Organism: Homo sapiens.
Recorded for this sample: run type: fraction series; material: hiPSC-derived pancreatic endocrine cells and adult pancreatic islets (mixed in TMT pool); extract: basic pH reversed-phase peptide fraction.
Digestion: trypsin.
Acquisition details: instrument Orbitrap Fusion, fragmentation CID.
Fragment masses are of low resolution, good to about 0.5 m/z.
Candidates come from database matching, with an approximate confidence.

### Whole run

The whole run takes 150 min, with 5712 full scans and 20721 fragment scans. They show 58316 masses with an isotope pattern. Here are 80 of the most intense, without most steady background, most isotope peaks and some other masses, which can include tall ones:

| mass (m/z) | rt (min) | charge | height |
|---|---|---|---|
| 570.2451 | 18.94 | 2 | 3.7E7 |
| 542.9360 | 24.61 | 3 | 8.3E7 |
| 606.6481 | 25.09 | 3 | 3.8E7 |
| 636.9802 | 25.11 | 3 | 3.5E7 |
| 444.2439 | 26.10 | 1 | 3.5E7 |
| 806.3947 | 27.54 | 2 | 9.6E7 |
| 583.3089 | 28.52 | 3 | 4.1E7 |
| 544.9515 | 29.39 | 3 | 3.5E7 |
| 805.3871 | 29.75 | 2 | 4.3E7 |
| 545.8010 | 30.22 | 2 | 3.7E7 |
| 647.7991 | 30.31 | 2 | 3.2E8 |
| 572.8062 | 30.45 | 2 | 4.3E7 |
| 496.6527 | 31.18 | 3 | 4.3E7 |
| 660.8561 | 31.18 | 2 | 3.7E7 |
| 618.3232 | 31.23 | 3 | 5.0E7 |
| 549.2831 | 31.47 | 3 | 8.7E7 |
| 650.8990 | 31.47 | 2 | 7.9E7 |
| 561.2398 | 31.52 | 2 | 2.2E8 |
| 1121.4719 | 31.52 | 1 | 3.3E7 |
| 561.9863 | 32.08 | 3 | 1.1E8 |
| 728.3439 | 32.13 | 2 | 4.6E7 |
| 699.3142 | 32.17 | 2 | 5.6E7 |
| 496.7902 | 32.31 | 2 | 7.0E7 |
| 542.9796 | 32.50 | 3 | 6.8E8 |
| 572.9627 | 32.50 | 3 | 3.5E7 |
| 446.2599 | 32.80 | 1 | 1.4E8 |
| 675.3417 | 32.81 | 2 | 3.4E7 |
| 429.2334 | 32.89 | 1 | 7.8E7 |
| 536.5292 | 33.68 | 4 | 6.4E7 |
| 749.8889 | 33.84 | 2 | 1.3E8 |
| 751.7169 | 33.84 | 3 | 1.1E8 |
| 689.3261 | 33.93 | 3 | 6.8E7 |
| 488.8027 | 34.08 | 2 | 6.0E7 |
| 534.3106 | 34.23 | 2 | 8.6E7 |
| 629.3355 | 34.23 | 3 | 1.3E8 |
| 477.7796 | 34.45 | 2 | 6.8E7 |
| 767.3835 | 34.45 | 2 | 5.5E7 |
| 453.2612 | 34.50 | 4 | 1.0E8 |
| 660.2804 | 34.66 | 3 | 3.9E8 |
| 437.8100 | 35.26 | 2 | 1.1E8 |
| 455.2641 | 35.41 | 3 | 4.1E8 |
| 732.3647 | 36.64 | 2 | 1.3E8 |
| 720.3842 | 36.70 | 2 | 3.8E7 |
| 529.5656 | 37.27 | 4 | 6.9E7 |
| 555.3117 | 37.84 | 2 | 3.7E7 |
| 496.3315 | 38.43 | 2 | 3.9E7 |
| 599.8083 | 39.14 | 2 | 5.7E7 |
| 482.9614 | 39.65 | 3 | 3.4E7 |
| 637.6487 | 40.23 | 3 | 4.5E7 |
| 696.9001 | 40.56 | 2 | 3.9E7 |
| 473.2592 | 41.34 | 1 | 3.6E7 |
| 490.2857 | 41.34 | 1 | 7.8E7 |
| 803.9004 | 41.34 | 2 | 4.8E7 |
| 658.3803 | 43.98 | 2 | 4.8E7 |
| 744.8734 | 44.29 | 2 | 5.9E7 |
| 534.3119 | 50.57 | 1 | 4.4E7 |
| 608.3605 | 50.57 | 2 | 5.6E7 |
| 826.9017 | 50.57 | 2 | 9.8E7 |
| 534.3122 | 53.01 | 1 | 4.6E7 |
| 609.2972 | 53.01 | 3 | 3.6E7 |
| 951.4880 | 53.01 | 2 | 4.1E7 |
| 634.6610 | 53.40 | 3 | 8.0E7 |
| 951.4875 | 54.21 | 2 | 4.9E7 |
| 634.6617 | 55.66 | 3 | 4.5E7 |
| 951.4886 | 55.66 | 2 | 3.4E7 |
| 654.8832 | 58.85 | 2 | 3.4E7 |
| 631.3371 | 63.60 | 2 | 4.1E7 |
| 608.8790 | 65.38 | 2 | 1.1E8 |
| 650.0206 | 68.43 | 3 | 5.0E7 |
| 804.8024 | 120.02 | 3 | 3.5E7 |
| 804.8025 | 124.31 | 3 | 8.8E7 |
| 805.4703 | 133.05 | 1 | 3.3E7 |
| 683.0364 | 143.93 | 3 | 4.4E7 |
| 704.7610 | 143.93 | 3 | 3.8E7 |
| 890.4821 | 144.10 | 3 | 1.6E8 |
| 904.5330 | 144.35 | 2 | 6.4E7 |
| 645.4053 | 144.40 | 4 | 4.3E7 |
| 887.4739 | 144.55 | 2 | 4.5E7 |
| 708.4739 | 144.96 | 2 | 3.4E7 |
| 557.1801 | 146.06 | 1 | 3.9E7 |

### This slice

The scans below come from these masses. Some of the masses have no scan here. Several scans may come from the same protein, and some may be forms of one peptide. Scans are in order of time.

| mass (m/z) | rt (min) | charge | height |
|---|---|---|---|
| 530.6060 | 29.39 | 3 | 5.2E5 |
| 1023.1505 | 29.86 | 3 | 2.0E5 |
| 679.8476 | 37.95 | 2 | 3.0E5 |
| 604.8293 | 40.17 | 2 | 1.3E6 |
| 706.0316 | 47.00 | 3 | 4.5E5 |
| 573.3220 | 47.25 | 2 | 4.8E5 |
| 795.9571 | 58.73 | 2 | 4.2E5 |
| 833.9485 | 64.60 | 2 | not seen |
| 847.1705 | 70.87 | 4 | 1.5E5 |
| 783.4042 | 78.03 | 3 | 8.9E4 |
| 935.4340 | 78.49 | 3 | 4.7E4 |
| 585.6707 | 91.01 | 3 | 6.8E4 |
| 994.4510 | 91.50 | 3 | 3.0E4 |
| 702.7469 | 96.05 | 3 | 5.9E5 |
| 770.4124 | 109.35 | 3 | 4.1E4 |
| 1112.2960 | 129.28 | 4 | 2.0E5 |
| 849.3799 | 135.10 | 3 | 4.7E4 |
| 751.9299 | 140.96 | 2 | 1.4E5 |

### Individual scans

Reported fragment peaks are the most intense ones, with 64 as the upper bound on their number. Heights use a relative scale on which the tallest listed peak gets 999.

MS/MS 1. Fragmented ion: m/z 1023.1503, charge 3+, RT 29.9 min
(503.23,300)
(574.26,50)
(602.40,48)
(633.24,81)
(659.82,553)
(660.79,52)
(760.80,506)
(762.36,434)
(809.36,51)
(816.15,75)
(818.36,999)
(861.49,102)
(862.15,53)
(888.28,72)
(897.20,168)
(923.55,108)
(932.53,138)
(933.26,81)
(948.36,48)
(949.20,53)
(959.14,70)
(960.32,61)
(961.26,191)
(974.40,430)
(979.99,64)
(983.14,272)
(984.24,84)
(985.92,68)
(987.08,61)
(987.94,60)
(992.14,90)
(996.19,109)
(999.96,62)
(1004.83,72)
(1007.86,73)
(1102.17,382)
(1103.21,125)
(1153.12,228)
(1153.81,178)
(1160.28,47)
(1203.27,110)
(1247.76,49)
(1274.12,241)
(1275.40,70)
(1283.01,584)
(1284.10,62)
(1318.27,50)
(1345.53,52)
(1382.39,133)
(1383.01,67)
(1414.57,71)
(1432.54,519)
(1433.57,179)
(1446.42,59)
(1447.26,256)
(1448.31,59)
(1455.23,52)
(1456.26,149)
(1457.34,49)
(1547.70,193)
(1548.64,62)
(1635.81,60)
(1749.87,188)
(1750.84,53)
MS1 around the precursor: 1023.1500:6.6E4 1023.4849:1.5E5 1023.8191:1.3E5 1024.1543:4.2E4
Rank 1: [TMT6plex]-SADAGSQK[TMT6plex]DSDDSAATPQDETVEER
Estimated probability: 0.99
Source protein: Triple functional domain protein (TRIO, O75962)
Ion assignments: 503.23 [b3], 574.26 [b4], 633.24 [y5], 659.82 [b9^2], 760.80 [b11^2], 762.36 [y6], 809.36 [b12-H2O^2], 818.36 [b12^2], 862.15 [b13^2], 897.20 [b14^2], 932.53 [y17^2 or b15^2], 974.40 [b16-H2O^2], 983.14 [b16^2], 1102.17 [y9], 1103.21 [y9 M+1], 1153.81 [b19^2], 1203.27 [y10], 1247.76 [y21^2], 1274.12 [y22-H2O^2], 1283.01 [y22^2], 1318.27 [b22^2], 1345.53 [y12], 1382.39 [b23^2], 1414.57 [y13-H2O], 1432.54 [y13], 1433.57 [y13 M+1], 1447.26 [b24^2], 1547.70 [y14], 1548.64 [y14 M+1], 1635.81 [b12], 1749.87 [y16], 1750.84 [y16 M+1]

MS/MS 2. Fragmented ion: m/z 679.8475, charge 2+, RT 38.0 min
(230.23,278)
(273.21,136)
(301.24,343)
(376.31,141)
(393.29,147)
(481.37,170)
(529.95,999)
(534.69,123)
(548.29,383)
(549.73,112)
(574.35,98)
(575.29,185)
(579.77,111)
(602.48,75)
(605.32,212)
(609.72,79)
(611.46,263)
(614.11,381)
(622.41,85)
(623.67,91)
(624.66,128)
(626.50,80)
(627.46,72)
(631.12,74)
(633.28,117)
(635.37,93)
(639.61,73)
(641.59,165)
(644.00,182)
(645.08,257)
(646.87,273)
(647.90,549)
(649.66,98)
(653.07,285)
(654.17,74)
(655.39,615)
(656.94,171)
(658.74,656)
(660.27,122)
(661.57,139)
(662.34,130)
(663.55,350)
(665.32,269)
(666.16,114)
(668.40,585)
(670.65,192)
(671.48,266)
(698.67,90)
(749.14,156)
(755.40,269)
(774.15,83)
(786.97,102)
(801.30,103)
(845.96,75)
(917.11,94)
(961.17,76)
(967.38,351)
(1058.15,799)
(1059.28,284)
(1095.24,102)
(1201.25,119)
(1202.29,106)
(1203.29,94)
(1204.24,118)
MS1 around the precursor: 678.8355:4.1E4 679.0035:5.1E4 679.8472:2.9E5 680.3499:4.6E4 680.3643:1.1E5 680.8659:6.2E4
Rank 1: [TMT6plex]-APPC[Carbamidomethyl]GGMGNLR
Estimated probability: 0.85
Source protein: Dehydrogenase/reductase SDR family member 13 (DHRS13, Q6UX07)
Ion assignments: 273.21 [a1], 301.24 [b1], 481.37 [y9^2], 529.95 [y10^2], 655.39 [b4], 670.65 [precursor-H2O^2], 961.17 [y9], 1058.15 [y10], 1059.28 [y10 M+1]

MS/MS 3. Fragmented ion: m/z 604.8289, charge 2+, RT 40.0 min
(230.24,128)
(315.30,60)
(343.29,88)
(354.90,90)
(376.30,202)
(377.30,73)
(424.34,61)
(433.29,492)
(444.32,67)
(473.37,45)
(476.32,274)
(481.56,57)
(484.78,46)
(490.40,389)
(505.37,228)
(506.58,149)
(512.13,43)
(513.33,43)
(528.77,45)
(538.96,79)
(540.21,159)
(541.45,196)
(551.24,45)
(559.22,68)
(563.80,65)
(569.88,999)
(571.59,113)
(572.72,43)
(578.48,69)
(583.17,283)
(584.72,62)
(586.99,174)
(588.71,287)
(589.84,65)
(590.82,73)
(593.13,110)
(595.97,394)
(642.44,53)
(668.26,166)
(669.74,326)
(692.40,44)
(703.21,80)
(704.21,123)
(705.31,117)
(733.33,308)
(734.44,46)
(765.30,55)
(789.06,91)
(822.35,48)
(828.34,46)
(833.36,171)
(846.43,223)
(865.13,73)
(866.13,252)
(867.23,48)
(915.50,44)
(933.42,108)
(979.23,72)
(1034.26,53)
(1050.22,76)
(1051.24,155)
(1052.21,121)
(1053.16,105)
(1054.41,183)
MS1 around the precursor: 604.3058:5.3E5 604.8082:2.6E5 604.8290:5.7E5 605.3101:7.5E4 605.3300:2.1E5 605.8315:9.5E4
Rank 1: [TMT6plex]-LTC[Carbamidomethyl]EISTR
Estimated probability: 0.99
Source protein: Protein FAM118B (FAM118B, Q9BPY3)
Ion assignments: 315.30 [a1], 343.29 [b1], 444.32 [b2], 476.32 [y4], 595.97 [precursor-H2O^2], 733.33 [b4], 734.44 [b4 M+1], 765.30 [y6], 828.34 [b5-H2O], 846.43 [b5], 866.13 [y7], 867.23 [y7 M+1], 915.50 [b6-H2O], 933.42 [b6]

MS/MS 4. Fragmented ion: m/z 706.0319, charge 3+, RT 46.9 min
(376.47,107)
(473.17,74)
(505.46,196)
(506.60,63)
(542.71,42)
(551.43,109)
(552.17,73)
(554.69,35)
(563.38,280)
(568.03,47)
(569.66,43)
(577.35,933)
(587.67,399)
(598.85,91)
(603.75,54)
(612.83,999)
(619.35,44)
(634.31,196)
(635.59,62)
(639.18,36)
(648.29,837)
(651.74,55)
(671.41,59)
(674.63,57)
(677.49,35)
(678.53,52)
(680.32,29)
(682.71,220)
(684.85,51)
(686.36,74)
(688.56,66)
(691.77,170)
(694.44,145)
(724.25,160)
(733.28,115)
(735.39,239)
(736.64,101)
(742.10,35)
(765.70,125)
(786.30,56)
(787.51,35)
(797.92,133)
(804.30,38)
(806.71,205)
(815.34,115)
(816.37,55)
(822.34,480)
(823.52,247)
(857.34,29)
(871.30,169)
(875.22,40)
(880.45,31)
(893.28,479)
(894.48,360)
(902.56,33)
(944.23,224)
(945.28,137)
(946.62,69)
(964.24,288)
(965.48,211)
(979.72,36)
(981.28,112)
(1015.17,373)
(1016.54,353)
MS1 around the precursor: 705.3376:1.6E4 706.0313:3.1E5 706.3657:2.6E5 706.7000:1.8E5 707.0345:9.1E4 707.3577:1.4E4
Rank 1: [TMT6plex]-ELDVEEAHAASTEEK[TMT6plex]
Estimated probability: 0.99
Source protein: m7GpppX diphosphatase (DCPS, Q96C86)
Ion assignments: 505.46 [y2], 506.60 [y2 M+1], 551.43 [y8^2], 634.31 [y3], 648.29 [b10^2], 686.36 [b4], 691.77 [b11^2], 735.39 [y4], 765.70 [y12^2], 804.30 [y5-H2O], 806.71 [b13^2], 815.34 [b5], 816.37 [b5 M+1], 822.34 [y5], 823.52 [y5 M+1], 893.28 [y6], 944.23 [b6], 945.28 [b6 M+1], 964.24 [y7]

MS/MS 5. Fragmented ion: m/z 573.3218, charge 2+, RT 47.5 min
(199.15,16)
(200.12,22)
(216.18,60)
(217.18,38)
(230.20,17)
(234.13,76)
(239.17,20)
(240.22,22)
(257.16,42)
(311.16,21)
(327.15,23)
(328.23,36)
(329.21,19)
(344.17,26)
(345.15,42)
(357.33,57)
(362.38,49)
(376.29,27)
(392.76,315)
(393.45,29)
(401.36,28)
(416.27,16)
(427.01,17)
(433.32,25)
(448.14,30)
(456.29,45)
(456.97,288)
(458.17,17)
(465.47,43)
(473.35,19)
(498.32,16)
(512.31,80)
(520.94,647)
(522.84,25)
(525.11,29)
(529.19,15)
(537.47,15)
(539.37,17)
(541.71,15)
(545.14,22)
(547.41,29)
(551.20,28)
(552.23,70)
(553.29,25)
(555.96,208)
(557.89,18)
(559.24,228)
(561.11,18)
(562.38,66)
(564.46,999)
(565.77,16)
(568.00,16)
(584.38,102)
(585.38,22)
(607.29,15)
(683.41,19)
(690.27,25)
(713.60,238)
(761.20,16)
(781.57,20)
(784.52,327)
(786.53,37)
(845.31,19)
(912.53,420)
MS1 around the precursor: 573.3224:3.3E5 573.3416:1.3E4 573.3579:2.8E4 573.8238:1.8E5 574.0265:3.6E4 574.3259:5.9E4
Rank 1: [TMT6plex]-LLQEAQQS
Estimated probability: 0.99
Source protein: m7GpppX diphosphatase (DCPS, Q96C86)
Ion assignments: 216.18 [y2-H2O], 234.13 [y2], 344.17 [y3-H2O], 345.15 [y3-NH3], 362.38 [y3], 433.32 [y4], 456.29 [b2], 562.38 [y5], 564.46 [precursor-H2O^2], 584.38 [b3], 585.38 [b3 M+1], 690.27 [y6], 713.60 [b4], 784.52 [b5], 912.53 [b6]

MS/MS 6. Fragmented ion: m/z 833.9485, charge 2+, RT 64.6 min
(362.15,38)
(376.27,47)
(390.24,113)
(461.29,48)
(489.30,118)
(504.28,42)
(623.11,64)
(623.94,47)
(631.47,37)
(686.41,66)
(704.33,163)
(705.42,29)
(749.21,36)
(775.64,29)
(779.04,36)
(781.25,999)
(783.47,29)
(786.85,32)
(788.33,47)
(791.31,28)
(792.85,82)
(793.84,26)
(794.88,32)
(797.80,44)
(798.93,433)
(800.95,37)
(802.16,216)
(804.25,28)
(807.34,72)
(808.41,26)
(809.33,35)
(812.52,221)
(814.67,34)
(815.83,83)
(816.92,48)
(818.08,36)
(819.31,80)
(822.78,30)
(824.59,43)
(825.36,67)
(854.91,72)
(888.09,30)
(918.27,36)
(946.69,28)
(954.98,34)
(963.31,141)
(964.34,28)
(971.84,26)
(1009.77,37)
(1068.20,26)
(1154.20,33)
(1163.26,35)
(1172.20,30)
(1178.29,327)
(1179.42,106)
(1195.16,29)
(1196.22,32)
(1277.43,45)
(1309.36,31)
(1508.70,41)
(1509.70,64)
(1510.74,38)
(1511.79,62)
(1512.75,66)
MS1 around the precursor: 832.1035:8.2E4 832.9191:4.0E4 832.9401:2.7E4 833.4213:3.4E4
Rank 1: [TMT6plex]-C[Carbamidomethyl]VPYVDAEQK[TMT6plex]
Estimated probability: 0.99
Source protein: Disintegrin and metalloproteinase domain-containing protein 17 (ADAM17, P78536)
Ion assignments: 362.15 [a1], 376.27 [y1], 390.24 [b1], 461.29 [a2], 489.30 [b2], 504.28 [y2], 686.41 [y4-H2O], 704.33 [y4], 705.42 [y4 M+1], 749.21 [b4], 802.16 [y5-NH3], 819.31 [y5], 918.27 [y6], 963.31 [b6], 964.34 [b6 M+1], 1178.29 [y8], 1179.42 [y8 M+1]

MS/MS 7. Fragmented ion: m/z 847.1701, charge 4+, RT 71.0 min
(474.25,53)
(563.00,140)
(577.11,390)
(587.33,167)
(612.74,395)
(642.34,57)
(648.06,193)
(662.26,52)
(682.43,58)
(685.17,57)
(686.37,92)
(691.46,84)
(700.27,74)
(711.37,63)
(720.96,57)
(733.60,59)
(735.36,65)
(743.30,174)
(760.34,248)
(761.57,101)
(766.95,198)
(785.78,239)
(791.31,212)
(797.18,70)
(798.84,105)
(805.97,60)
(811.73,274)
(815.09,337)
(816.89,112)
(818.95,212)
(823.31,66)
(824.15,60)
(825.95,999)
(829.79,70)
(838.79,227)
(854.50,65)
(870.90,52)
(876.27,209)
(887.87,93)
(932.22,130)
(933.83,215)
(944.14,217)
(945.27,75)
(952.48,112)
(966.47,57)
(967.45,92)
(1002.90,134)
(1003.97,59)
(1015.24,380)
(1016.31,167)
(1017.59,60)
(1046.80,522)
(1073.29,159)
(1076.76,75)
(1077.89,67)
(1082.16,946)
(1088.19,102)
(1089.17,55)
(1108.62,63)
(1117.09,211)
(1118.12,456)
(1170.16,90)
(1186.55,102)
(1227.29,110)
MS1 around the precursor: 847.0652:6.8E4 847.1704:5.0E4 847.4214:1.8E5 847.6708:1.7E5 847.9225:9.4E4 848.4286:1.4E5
Against scan 4, this peptide measures about 1269.58 Da heavier. Recurring here: that scan's b4, b5, b6 and b11^2.
Rank 1: [TMT6plex]-ELDVEEAHAASTEEK[TMT6plex]EAGVGN[Deamidated]GTC[Carbamidomethyl]APVR
Estimated probability: 0.95
Source protein: m7GpppX diphosphatase (DCPS, Q96C86)
Ion assignments: 577.11 [b8^2], 612.74 [b9^2], 685.17 [y6-H2O], 686.37 [b4], 691.46 [b11^2], 760.34 [y7], 785.78 [b18^3], 815.09 [b5], 823.31 [y14^2], 870.90 [b14^2], 887.87 [y15^2], 932.22 [y9], 933.83 [y25^3], 944.14 [b6], 945.27 [b6 M+1], 952.48 [y16^2], 1002.90 [y17^2], 1015.24 [b7], 1016.31 [b7 M+1], 1046.80 [y18^2], 1082.16 [y19^2], 1088.19 [y11], 1089.17 [y11 M+1], 1227.29 [b19^2]

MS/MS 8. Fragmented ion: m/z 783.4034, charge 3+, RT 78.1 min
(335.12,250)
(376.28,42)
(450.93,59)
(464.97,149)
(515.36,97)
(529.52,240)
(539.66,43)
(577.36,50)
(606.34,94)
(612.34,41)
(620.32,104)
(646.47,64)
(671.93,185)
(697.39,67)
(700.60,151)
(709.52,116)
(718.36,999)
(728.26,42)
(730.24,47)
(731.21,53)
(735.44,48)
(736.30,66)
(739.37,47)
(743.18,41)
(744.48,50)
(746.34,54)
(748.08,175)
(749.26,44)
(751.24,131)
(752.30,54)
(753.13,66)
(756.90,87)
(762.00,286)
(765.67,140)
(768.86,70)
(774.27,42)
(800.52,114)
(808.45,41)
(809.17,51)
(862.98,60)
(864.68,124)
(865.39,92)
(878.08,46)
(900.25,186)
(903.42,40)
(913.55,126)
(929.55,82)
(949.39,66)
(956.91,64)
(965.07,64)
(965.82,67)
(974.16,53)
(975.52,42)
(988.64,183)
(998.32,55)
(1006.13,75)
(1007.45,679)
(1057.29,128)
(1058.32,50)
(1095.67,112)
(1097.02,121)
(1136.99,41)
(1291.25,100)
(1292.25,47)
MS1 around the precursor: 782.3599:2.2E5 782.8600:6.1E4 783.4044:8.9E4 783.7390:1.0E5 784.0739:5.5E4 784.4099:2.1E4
Rank 1: [TMT6plex]-LK[TMT6plex]VEEPGMGAEEAVDC[Carbamidomethyl]R
Estimated probability: 0.99
Source protein: Neurogenic locus notch homolog protein 3 (NOTCH3, Q9UM47)
Ion assignments: 335.12 [y2], 464.97 [b4^2], 529.52 [b5^2], 606.34 [b7^2], 620.32 [y5], 646.47 [y12^2], 671.93 [b8^2], 700.60 [b9^2 or b2], 731.21 [y6-H2O], 800.52 [b11^2], 865.39 [b12^2], 949.39 [y8], 1007.45 [b15^2]

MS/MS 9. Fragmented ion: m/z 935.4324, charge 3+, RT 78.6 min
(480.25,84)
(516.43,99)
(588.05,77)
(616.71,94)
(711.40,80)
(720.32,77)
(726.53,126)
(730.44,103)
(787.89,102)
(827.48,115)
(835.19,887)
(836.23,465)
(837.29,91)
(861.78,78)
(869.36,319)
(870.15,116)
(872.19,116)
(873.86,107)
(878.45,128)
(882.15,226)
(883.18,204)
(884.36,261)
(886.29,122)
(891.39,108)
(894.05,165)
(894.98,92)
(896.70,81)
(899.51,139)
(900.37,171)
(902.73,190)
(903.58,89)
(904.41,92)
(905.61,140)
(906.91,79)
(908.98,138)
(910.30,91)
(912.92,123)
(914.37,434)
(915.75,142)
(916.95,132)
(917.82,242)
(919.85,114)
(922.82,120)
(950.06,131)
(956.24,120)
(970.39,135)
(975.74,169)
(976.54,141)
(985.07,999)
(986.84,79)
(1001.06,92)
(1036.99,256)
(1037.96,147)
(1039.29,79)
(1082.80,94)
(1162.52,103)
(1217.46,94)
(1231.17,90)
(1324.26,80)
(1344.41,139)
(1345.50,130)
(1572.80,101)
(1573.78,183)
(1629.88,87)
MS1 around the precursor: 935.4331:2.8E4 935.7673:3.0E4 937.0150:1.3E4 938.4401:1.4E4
Rank 1: [TMT6plex]-GQTPLTEGSEDLDGHSDPEESFAR at M+1
Estimated probability: 0.99
Source protein: Reticulophagy regulator 3 (RETREG3, Q86VR2)
Ion assignments: 480.25 [y4], 588.05 [y10^2], 730.44 [y13^2], 787.89 [y14^2], 835.19 [y7], 836.23 [y7 M+1], 950.06 [y8], 956.24 [b7], 975.74 [b17-H2O^2], 985.07 [b17^2], 1036.99 [y9], 1037.96 [y9 M+1], 1039.29 [y19^2], 1162.52 [b20^2], 1231.17 [y11], 1344.41 [b11], 1345.50 [b11 M+1]

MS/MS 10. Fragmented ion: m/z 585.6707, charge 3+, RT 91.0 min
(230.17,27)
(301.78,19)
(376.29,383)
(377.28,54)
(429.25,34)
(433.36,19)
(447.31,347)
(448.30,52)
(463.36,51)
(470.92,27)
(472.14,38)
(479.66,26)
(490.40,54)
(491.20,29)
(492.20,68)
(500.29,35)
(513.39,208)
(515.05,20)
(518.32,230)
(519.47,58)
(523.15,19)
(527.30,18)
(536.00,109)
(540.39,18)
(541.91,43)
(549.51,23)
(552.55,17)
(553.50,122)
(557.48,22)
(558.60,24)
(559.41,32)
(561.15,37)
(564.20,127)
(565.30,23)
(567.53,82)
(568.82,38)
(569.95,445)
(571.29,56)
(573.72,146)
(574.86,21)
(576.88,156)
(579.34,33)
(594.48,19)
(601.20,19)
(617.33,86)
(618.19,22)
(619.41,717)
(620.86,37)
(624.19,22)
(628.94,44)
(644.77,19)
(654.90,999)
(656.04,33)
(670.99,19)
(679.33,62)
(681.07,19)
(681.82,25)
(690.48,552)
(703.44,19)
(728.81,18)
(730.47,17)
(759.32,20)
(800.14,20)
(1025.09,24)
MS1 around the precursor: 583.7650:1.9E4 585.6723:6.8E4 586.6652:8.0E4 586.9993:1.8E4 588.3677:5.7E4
Rank 1: [TMT6plex]-YSSTEEVLVAAK[TMT6plex]
Estimated probability: 0.99
Source protein: Integrin alpha-1 (ITGA1, P56199)
Ion assignments: 376.29 [y1], 377.28 [y1 M+1], 429.25 [y2-H2O], 447.31 [y2], 448.30 [y2 M+1], 513.39 [b7^2], 518.32 [y3], 519.47 [y3 M+1], 569.95 [b8^2], 617.33 [y4], 618.19 [y4 M+1], 619.41 [b9^2], 654.90 [b10^2], 690.48 [b11^2], 730.47 [y5]

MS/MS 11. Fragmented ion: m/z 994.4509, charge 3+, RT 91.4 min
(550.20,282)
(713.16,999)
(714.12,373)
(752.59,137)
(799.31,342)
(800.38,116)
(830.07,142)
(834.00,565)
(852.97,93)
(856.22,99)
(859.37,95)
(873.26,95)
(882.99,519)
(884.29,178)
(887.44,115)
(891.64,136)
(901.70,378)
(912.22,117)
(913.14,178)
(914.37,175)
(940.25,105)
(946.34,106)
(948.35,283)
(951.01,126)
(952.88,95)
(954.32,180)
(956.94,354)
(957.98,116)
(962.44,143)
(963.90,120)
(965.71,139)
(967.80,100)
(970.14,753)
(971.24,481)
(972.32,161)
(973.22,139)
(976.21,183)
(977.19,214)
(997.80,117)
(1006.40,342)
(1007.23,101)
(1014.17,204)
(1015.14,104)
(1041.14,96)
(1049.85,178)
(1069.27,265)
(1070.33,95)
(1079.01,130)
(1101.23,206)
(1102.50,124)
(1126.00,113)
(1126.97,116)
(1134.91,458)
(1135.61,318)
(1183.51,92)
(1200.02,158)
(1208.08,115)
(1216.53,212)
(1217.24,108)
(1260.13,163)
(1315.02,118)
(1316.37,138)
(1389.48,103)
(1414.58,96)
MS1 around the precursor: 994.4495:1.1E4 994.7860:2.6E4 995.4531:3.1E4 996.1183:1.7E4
Rank 1: [TMT6plex]-AAGPSSVNTSC[Carbamidomethyl]QNYDMVSGIYSC[Carbamidomethyl]QR
Estimated probability: 0.90
Source protein: All trans-polyprenyl-diphosphate synthase PDSS2 (PDSS2, Q86YH6)
Ion assignments: 713.16 [y5], 714.12 [y5 M+1], 799.31 [b7], 800.38 [b7 M+1], 834.00 [b14^2], 882.99 [y7], 913.14 [b8], 956.94 [b16^2], 970.14 [y8], 971.24 [y8 M+1], 1006.40 [b17^2], 1014.17 [b9], 1015.14 [b9 M+1], 1049.85 [b18^2], 1069.27 [y9], 1070.33 [y9 M+1], 1101.23 [b10], 1134.91 [b20^2], 1216.53 [b21^2], 1260.13 [b22^2], 1389.48 [b12]

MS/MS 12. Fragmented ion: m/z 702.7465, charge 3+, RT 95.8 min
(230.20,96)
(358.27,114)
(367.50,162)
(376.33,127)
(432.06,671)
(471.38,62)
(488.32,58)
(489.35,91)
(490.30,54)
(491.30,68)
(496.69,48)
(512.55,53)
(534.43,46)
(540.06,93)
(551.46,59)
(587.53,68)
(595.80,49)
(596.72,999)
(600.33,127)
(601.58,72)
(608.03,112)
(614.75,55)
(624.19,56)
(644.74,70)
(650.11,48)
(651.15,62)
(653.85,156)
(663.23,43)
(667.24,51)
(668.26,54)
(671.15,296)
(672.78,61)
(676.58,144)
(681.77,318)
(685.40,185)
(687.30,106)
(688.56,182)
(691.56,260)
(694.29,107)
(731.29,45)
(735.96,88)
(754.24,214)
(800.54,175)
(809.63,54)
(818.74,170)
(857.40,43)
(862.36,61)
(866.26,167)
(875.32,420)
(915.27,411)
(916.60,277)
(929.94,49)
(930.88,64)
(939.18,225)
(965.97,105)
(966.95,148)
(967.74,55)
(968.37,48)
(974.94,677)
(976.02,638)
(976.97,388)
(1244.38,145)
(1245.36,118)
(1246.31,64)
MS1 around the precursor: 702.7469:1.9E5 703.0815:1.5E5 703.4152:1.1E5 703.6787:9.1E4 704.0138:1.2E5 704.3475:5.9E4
Rank 1: [TMT6plex]-QLESLDLTDEK[TMT6plex]K[TMT6plex]
Estimated probability: 0.99
Source protein: Protein FAM118B (FAM118B, Q9BPY3)
Ion assignments: 358.27 [b1 or y1-H2O], 367.50 [y2^2], 376.33 [y1], 432.06 [y3^2], 471.38 [b2], 489.35 [y4^2], 540.06 [y5^2 or y10-H2O^3], 587.53 [y6-H2O^2], 596.72 [y6^2], 600.33 [b3], 653.85 [y7^2], 687.30 [b4 or b10^2], 754.24 [y9^2], 800.54 [b5], 809.63 [y10-H2O^2], 818.74 [y10^2], 862.36 [y3], 866.26 [b11^2 or y11-H2O^2], 875.32 [y11^2], 915.27 [b6]

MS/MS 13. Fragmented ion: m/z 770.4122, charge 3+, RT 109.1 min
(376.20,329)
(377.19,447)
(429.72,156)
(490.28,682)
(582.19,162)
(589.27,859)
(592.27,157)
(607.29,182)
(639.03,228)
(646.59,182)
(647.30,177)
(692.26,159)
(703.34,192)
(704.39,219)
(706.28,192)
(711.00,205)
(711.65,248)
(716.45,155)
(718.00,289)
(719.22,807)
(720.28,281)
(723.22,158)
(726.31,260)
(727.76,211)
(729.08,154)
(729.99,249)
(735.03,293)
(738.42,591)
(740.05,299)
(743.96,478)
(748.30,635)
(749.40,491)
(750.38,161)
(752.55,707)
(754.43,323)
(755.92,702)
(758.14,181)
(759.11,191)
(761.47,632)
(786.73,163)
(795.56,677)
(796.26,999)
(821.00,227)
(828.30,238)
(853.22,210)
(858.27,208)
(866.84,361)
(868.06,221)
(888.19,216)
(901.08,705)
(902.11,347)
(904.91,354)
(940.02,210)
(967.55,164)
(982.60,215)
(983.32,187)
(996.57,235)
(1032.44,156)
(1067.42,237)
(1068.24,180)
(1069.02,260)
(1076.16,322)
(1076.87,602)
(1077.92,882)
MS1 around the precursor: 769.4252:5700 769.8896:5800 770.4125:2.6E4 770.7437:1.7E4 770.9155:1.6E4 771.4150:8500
Rank 1: [TMT6plex]-DMQDSK[TMT6plex]EETPLFLAAR
Estimated probability: 0.99
Source protein: Neurogenic locus notch homolog protein 3 (NOTCH3, Q9UM47)
Ion assignments: 711.65 [b8^2], 719.22 [b4], 720.28 [b4 M+1], 752.55 [y11^2], 796.26 [y12^2], 866.84 [b11^2], 983.32 [y15^2], 1032.44 [b14^2]

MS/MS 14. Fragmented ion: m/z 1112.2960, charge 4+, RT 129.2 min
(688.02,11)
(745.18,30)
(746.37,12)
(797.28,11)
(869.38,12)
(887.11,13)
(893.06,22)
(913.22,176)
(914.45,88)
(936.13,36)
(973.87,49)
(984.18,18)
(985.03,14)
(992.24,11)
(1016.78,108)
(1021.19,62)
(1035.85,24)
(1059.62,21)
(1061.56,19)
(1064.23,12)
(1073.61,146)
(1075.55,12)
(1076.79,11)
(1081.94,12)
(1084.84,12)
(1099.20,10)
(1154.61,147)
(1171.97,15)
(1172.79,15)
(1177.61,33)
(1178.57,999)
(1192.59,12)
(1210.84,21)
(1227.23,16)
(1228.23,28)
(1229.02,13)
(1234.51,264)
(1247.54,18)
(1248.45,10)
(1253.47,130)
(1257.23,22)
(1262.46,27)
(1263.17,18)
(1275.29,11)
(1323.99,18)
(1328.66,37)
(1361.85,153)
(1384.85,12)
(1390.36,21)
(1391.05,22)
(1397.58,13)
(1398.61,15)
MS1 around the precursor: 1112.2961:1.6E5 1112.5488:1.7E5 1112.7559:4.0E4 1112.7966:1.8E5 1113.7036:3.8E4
Rank 1: [TMT6plex]-DSNPEDSGEGK[TMT6plex]K[TMT6plex]ESLESEAELEGLQDAPAGPQVSEE at M+1
Estimated probability: 0.95
Source protein: Ankyrin repeat and MYND domain-containing protein 2 (ANKMY2, Q8IV38)
Ion assignments: 745.18 [y7], 746.37 [y7 M+1], 913.22 [y9], 1073.61 [b24^3], 1154.61 [b26^3], 1178.57 [b27^3], 1234.51 [b29^3], 1253.47 [b30^3]

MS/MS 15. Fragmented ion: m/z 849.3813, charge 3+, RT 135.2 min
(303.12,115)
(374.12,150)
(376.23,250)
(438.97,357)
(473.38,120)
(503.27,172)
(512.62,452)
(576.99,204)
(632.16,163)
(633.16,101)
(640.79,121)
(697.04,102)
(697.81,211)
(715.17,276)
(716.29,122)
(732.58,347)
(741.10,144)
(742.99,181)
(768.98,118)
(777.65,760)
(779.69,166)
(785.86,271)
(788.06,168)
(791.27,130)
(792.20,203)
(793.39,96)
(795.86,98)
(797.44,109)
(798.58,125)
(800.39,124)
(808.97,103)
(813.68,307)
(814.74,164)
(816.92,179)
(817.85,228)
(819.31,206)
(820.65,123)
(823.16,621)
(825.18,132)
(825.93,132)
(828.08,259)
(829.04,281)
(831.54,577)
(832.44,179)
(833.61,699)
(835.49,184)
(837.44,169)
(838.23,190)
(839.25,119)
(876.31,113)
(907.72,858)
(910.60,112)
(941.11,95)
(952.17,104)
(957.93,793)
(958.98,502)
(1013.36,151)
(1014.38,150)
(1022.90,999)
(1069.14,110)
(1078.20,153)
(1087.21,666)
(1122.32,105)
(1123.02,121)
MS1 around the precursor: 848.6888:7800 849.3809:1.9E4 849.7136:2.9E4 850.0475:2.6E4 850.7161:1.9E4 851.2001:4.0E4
Rank 1: [Acetyl]-MEAEETMEC[Carbamidomethyl]LQEFPEHHK[TMT6plex]
Estimated probability: 0.99
Source protein: Zinc finger protein 131 (ZNF131, P52739)
Ion assignments: 303.12 [b2], 374.12 [b3], 376.23 [y1], 438.97 [y5^2], 503.27 [b4], 512.62 [y6^2 or y10-H2O^3], 576.99 [y7^2 or b9^2], 632.16 [b5], 697.81 [b11^2 or y9^2], 715.17 [b6-H2O], 716.29 [b6-H2O M+1], 777.65 [y10^2], 876.31 [y5], 907.72 [y12^2], 957.93 [y13^2], 1022.90 [y14^2], 1087.21 [y15^2]

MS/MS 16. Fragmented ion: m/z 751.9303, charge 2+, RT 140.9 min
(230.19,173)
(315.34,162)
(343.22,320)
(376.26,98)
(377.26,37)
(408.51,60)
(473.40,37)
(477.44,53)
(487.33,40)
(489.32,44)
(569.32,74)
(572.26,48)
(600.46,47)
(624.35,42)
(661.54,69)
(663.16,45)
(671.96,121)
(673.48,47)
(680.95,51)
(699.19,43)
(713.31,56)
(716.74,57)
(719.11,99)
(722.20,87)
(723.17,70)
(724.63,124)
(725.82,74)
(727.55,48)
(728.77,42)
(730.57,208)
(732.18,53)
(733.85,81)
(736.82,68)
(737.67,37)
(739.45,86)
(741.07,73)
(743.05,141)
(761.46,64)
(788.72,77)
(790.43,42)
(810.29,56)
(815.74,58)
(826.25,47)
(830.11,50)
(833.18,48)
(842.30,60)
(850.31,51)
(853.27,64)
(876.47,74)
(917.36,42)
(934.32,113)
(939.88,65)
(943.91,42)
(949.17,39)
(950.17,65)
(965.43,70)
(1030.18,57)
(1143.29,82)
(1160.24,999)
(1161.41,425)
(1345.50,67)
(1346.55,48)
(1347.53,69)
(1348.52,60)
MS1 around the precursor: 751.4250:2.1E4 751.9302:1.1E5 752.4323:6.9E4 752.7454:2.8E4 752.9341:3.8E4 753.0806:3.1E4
Rank 1: [TMT6plex]-IPEFNSIIGQR
Estimated probability: 0.98
Source protein: Meprin A subunit alpha (MEP1A, Q16819)
Ion assignments: 315.34 [a1], 343.22 [b1], 743.05 [precursor-H2O^2], 830.11 [b5], 934.32 [y8], 1143.29 [b8 or y10-NH3], 1160.24 [y10], 1161.41 [y10 M+1]

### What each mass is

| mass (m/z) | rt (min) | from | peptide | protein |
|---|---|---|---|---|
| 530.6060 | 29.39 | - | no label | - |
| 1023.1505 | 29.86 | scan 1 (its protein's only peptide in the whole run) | [TMT6plex]-SADAGSQK[TMT6plex]DSDDSAATPQDETVEER | TRIO (rests on one peptide) |
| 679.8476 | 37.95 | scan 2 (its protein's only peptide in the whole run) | [TMT6plex]-APPC[Carbamidomethyl]GGMGNLR | DHRS13 (rests on one peptide) |
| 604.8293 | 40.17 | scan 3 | [TMT6plex]-LTC[Carbamidomethyl]EISTR | FAM118B |
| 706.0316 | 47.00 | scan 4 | [TMT6plex]-ELDVEEAHAASTEEK[TMT6plex] | DCPS |
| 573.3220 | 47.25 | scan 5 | [TMT6plex]-LLQEAQQS | DCPS |
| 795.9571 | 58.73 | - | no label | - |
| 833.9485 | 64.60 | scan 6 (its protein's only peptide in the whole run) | [TMT6plex]-C[Carbamidomethyl]VPYVDAEQK[TMT6plex] | ADAM17 (rests on one peptide) |
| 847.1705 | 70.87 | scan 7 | [TMT6plex]-ELDVEEAHAASTEEK[TMT6plex]EAGVGN[Deamidated]GTC[Carbamidomethyl]APVR | DCPS |
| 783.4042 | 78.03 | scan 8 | [TMT6plex]-LK[TMT6plex]VEEPGMGAEEAVDC[Carbamidomethyl]R | NOTCH3 |
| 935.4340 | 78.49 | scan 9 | [TMT6plex]-GQTPLTEGSEDLDGHSDPEESFAR at M+1 | RETREG3 |
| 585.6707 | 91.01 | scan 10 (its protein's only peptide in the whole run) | [TMT6plex]-YSSTEEVLVAAK[TMT6plex] | ITGA1 (rests on one peptide) |
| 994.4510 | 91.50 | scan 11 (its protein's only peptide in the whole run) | [TMT6plex]-AAGPSSVNTSC[Carbamidomethyl]QNYDMVSGIYSC[Carbamidomethyl]QR | PDSS2 (rests on one peptide) |
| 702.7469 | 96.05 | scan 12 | [TMT6plex]-QLESLDLTDEK[TMT6plex]K[TMT6plex] | FAM118B |
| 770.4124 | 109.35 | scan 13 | [TMT6plex]-DMQDSK[TMT6plex]EETPLFLAAR | NOTCH3 |
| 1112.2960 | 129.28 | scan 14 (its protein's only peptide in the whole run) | [TMT6plex]-DSNPEDSGEGK[TMT6plex]K[TMT6plex]ESLESEAELEGLQDAPAGPQVSEE at M+1 | ANKMY2 (rests on one peptide) |
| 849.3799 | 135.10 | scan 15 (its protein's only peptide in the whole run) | [Acetyl]-MEAEETMEC[Carbamidomethyl]LQEFPEHHK[TMT6plex] | ZNF131 (rests on one peptide) |
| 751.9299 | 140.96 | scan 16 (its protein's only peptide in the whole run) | [TMT6plex]-IPEFNSIIGQR | MEP1A (rests on one peptide) |

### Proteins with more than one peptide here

- Scans 3 and 12: 2 peptides of Protein FAM118B (FAM118B, Q9BPY3). These scans cover residues 178-189 and 317-324 of its 351 residues.
- Scans 4, 5 and 7: 3 peptides of m7GpppX diphosphatase (DCPS, Q96C86). These scans cover residues 14-41 and 330-337 of its 337 residues.
- Scans 8 and 13: 2 peptides of Neurogenic locus notch homolog protein 3 (NOTCH3, Q9UM47). These scans cover residues 1732-1748 and 1966-1981 of its 2321 residues.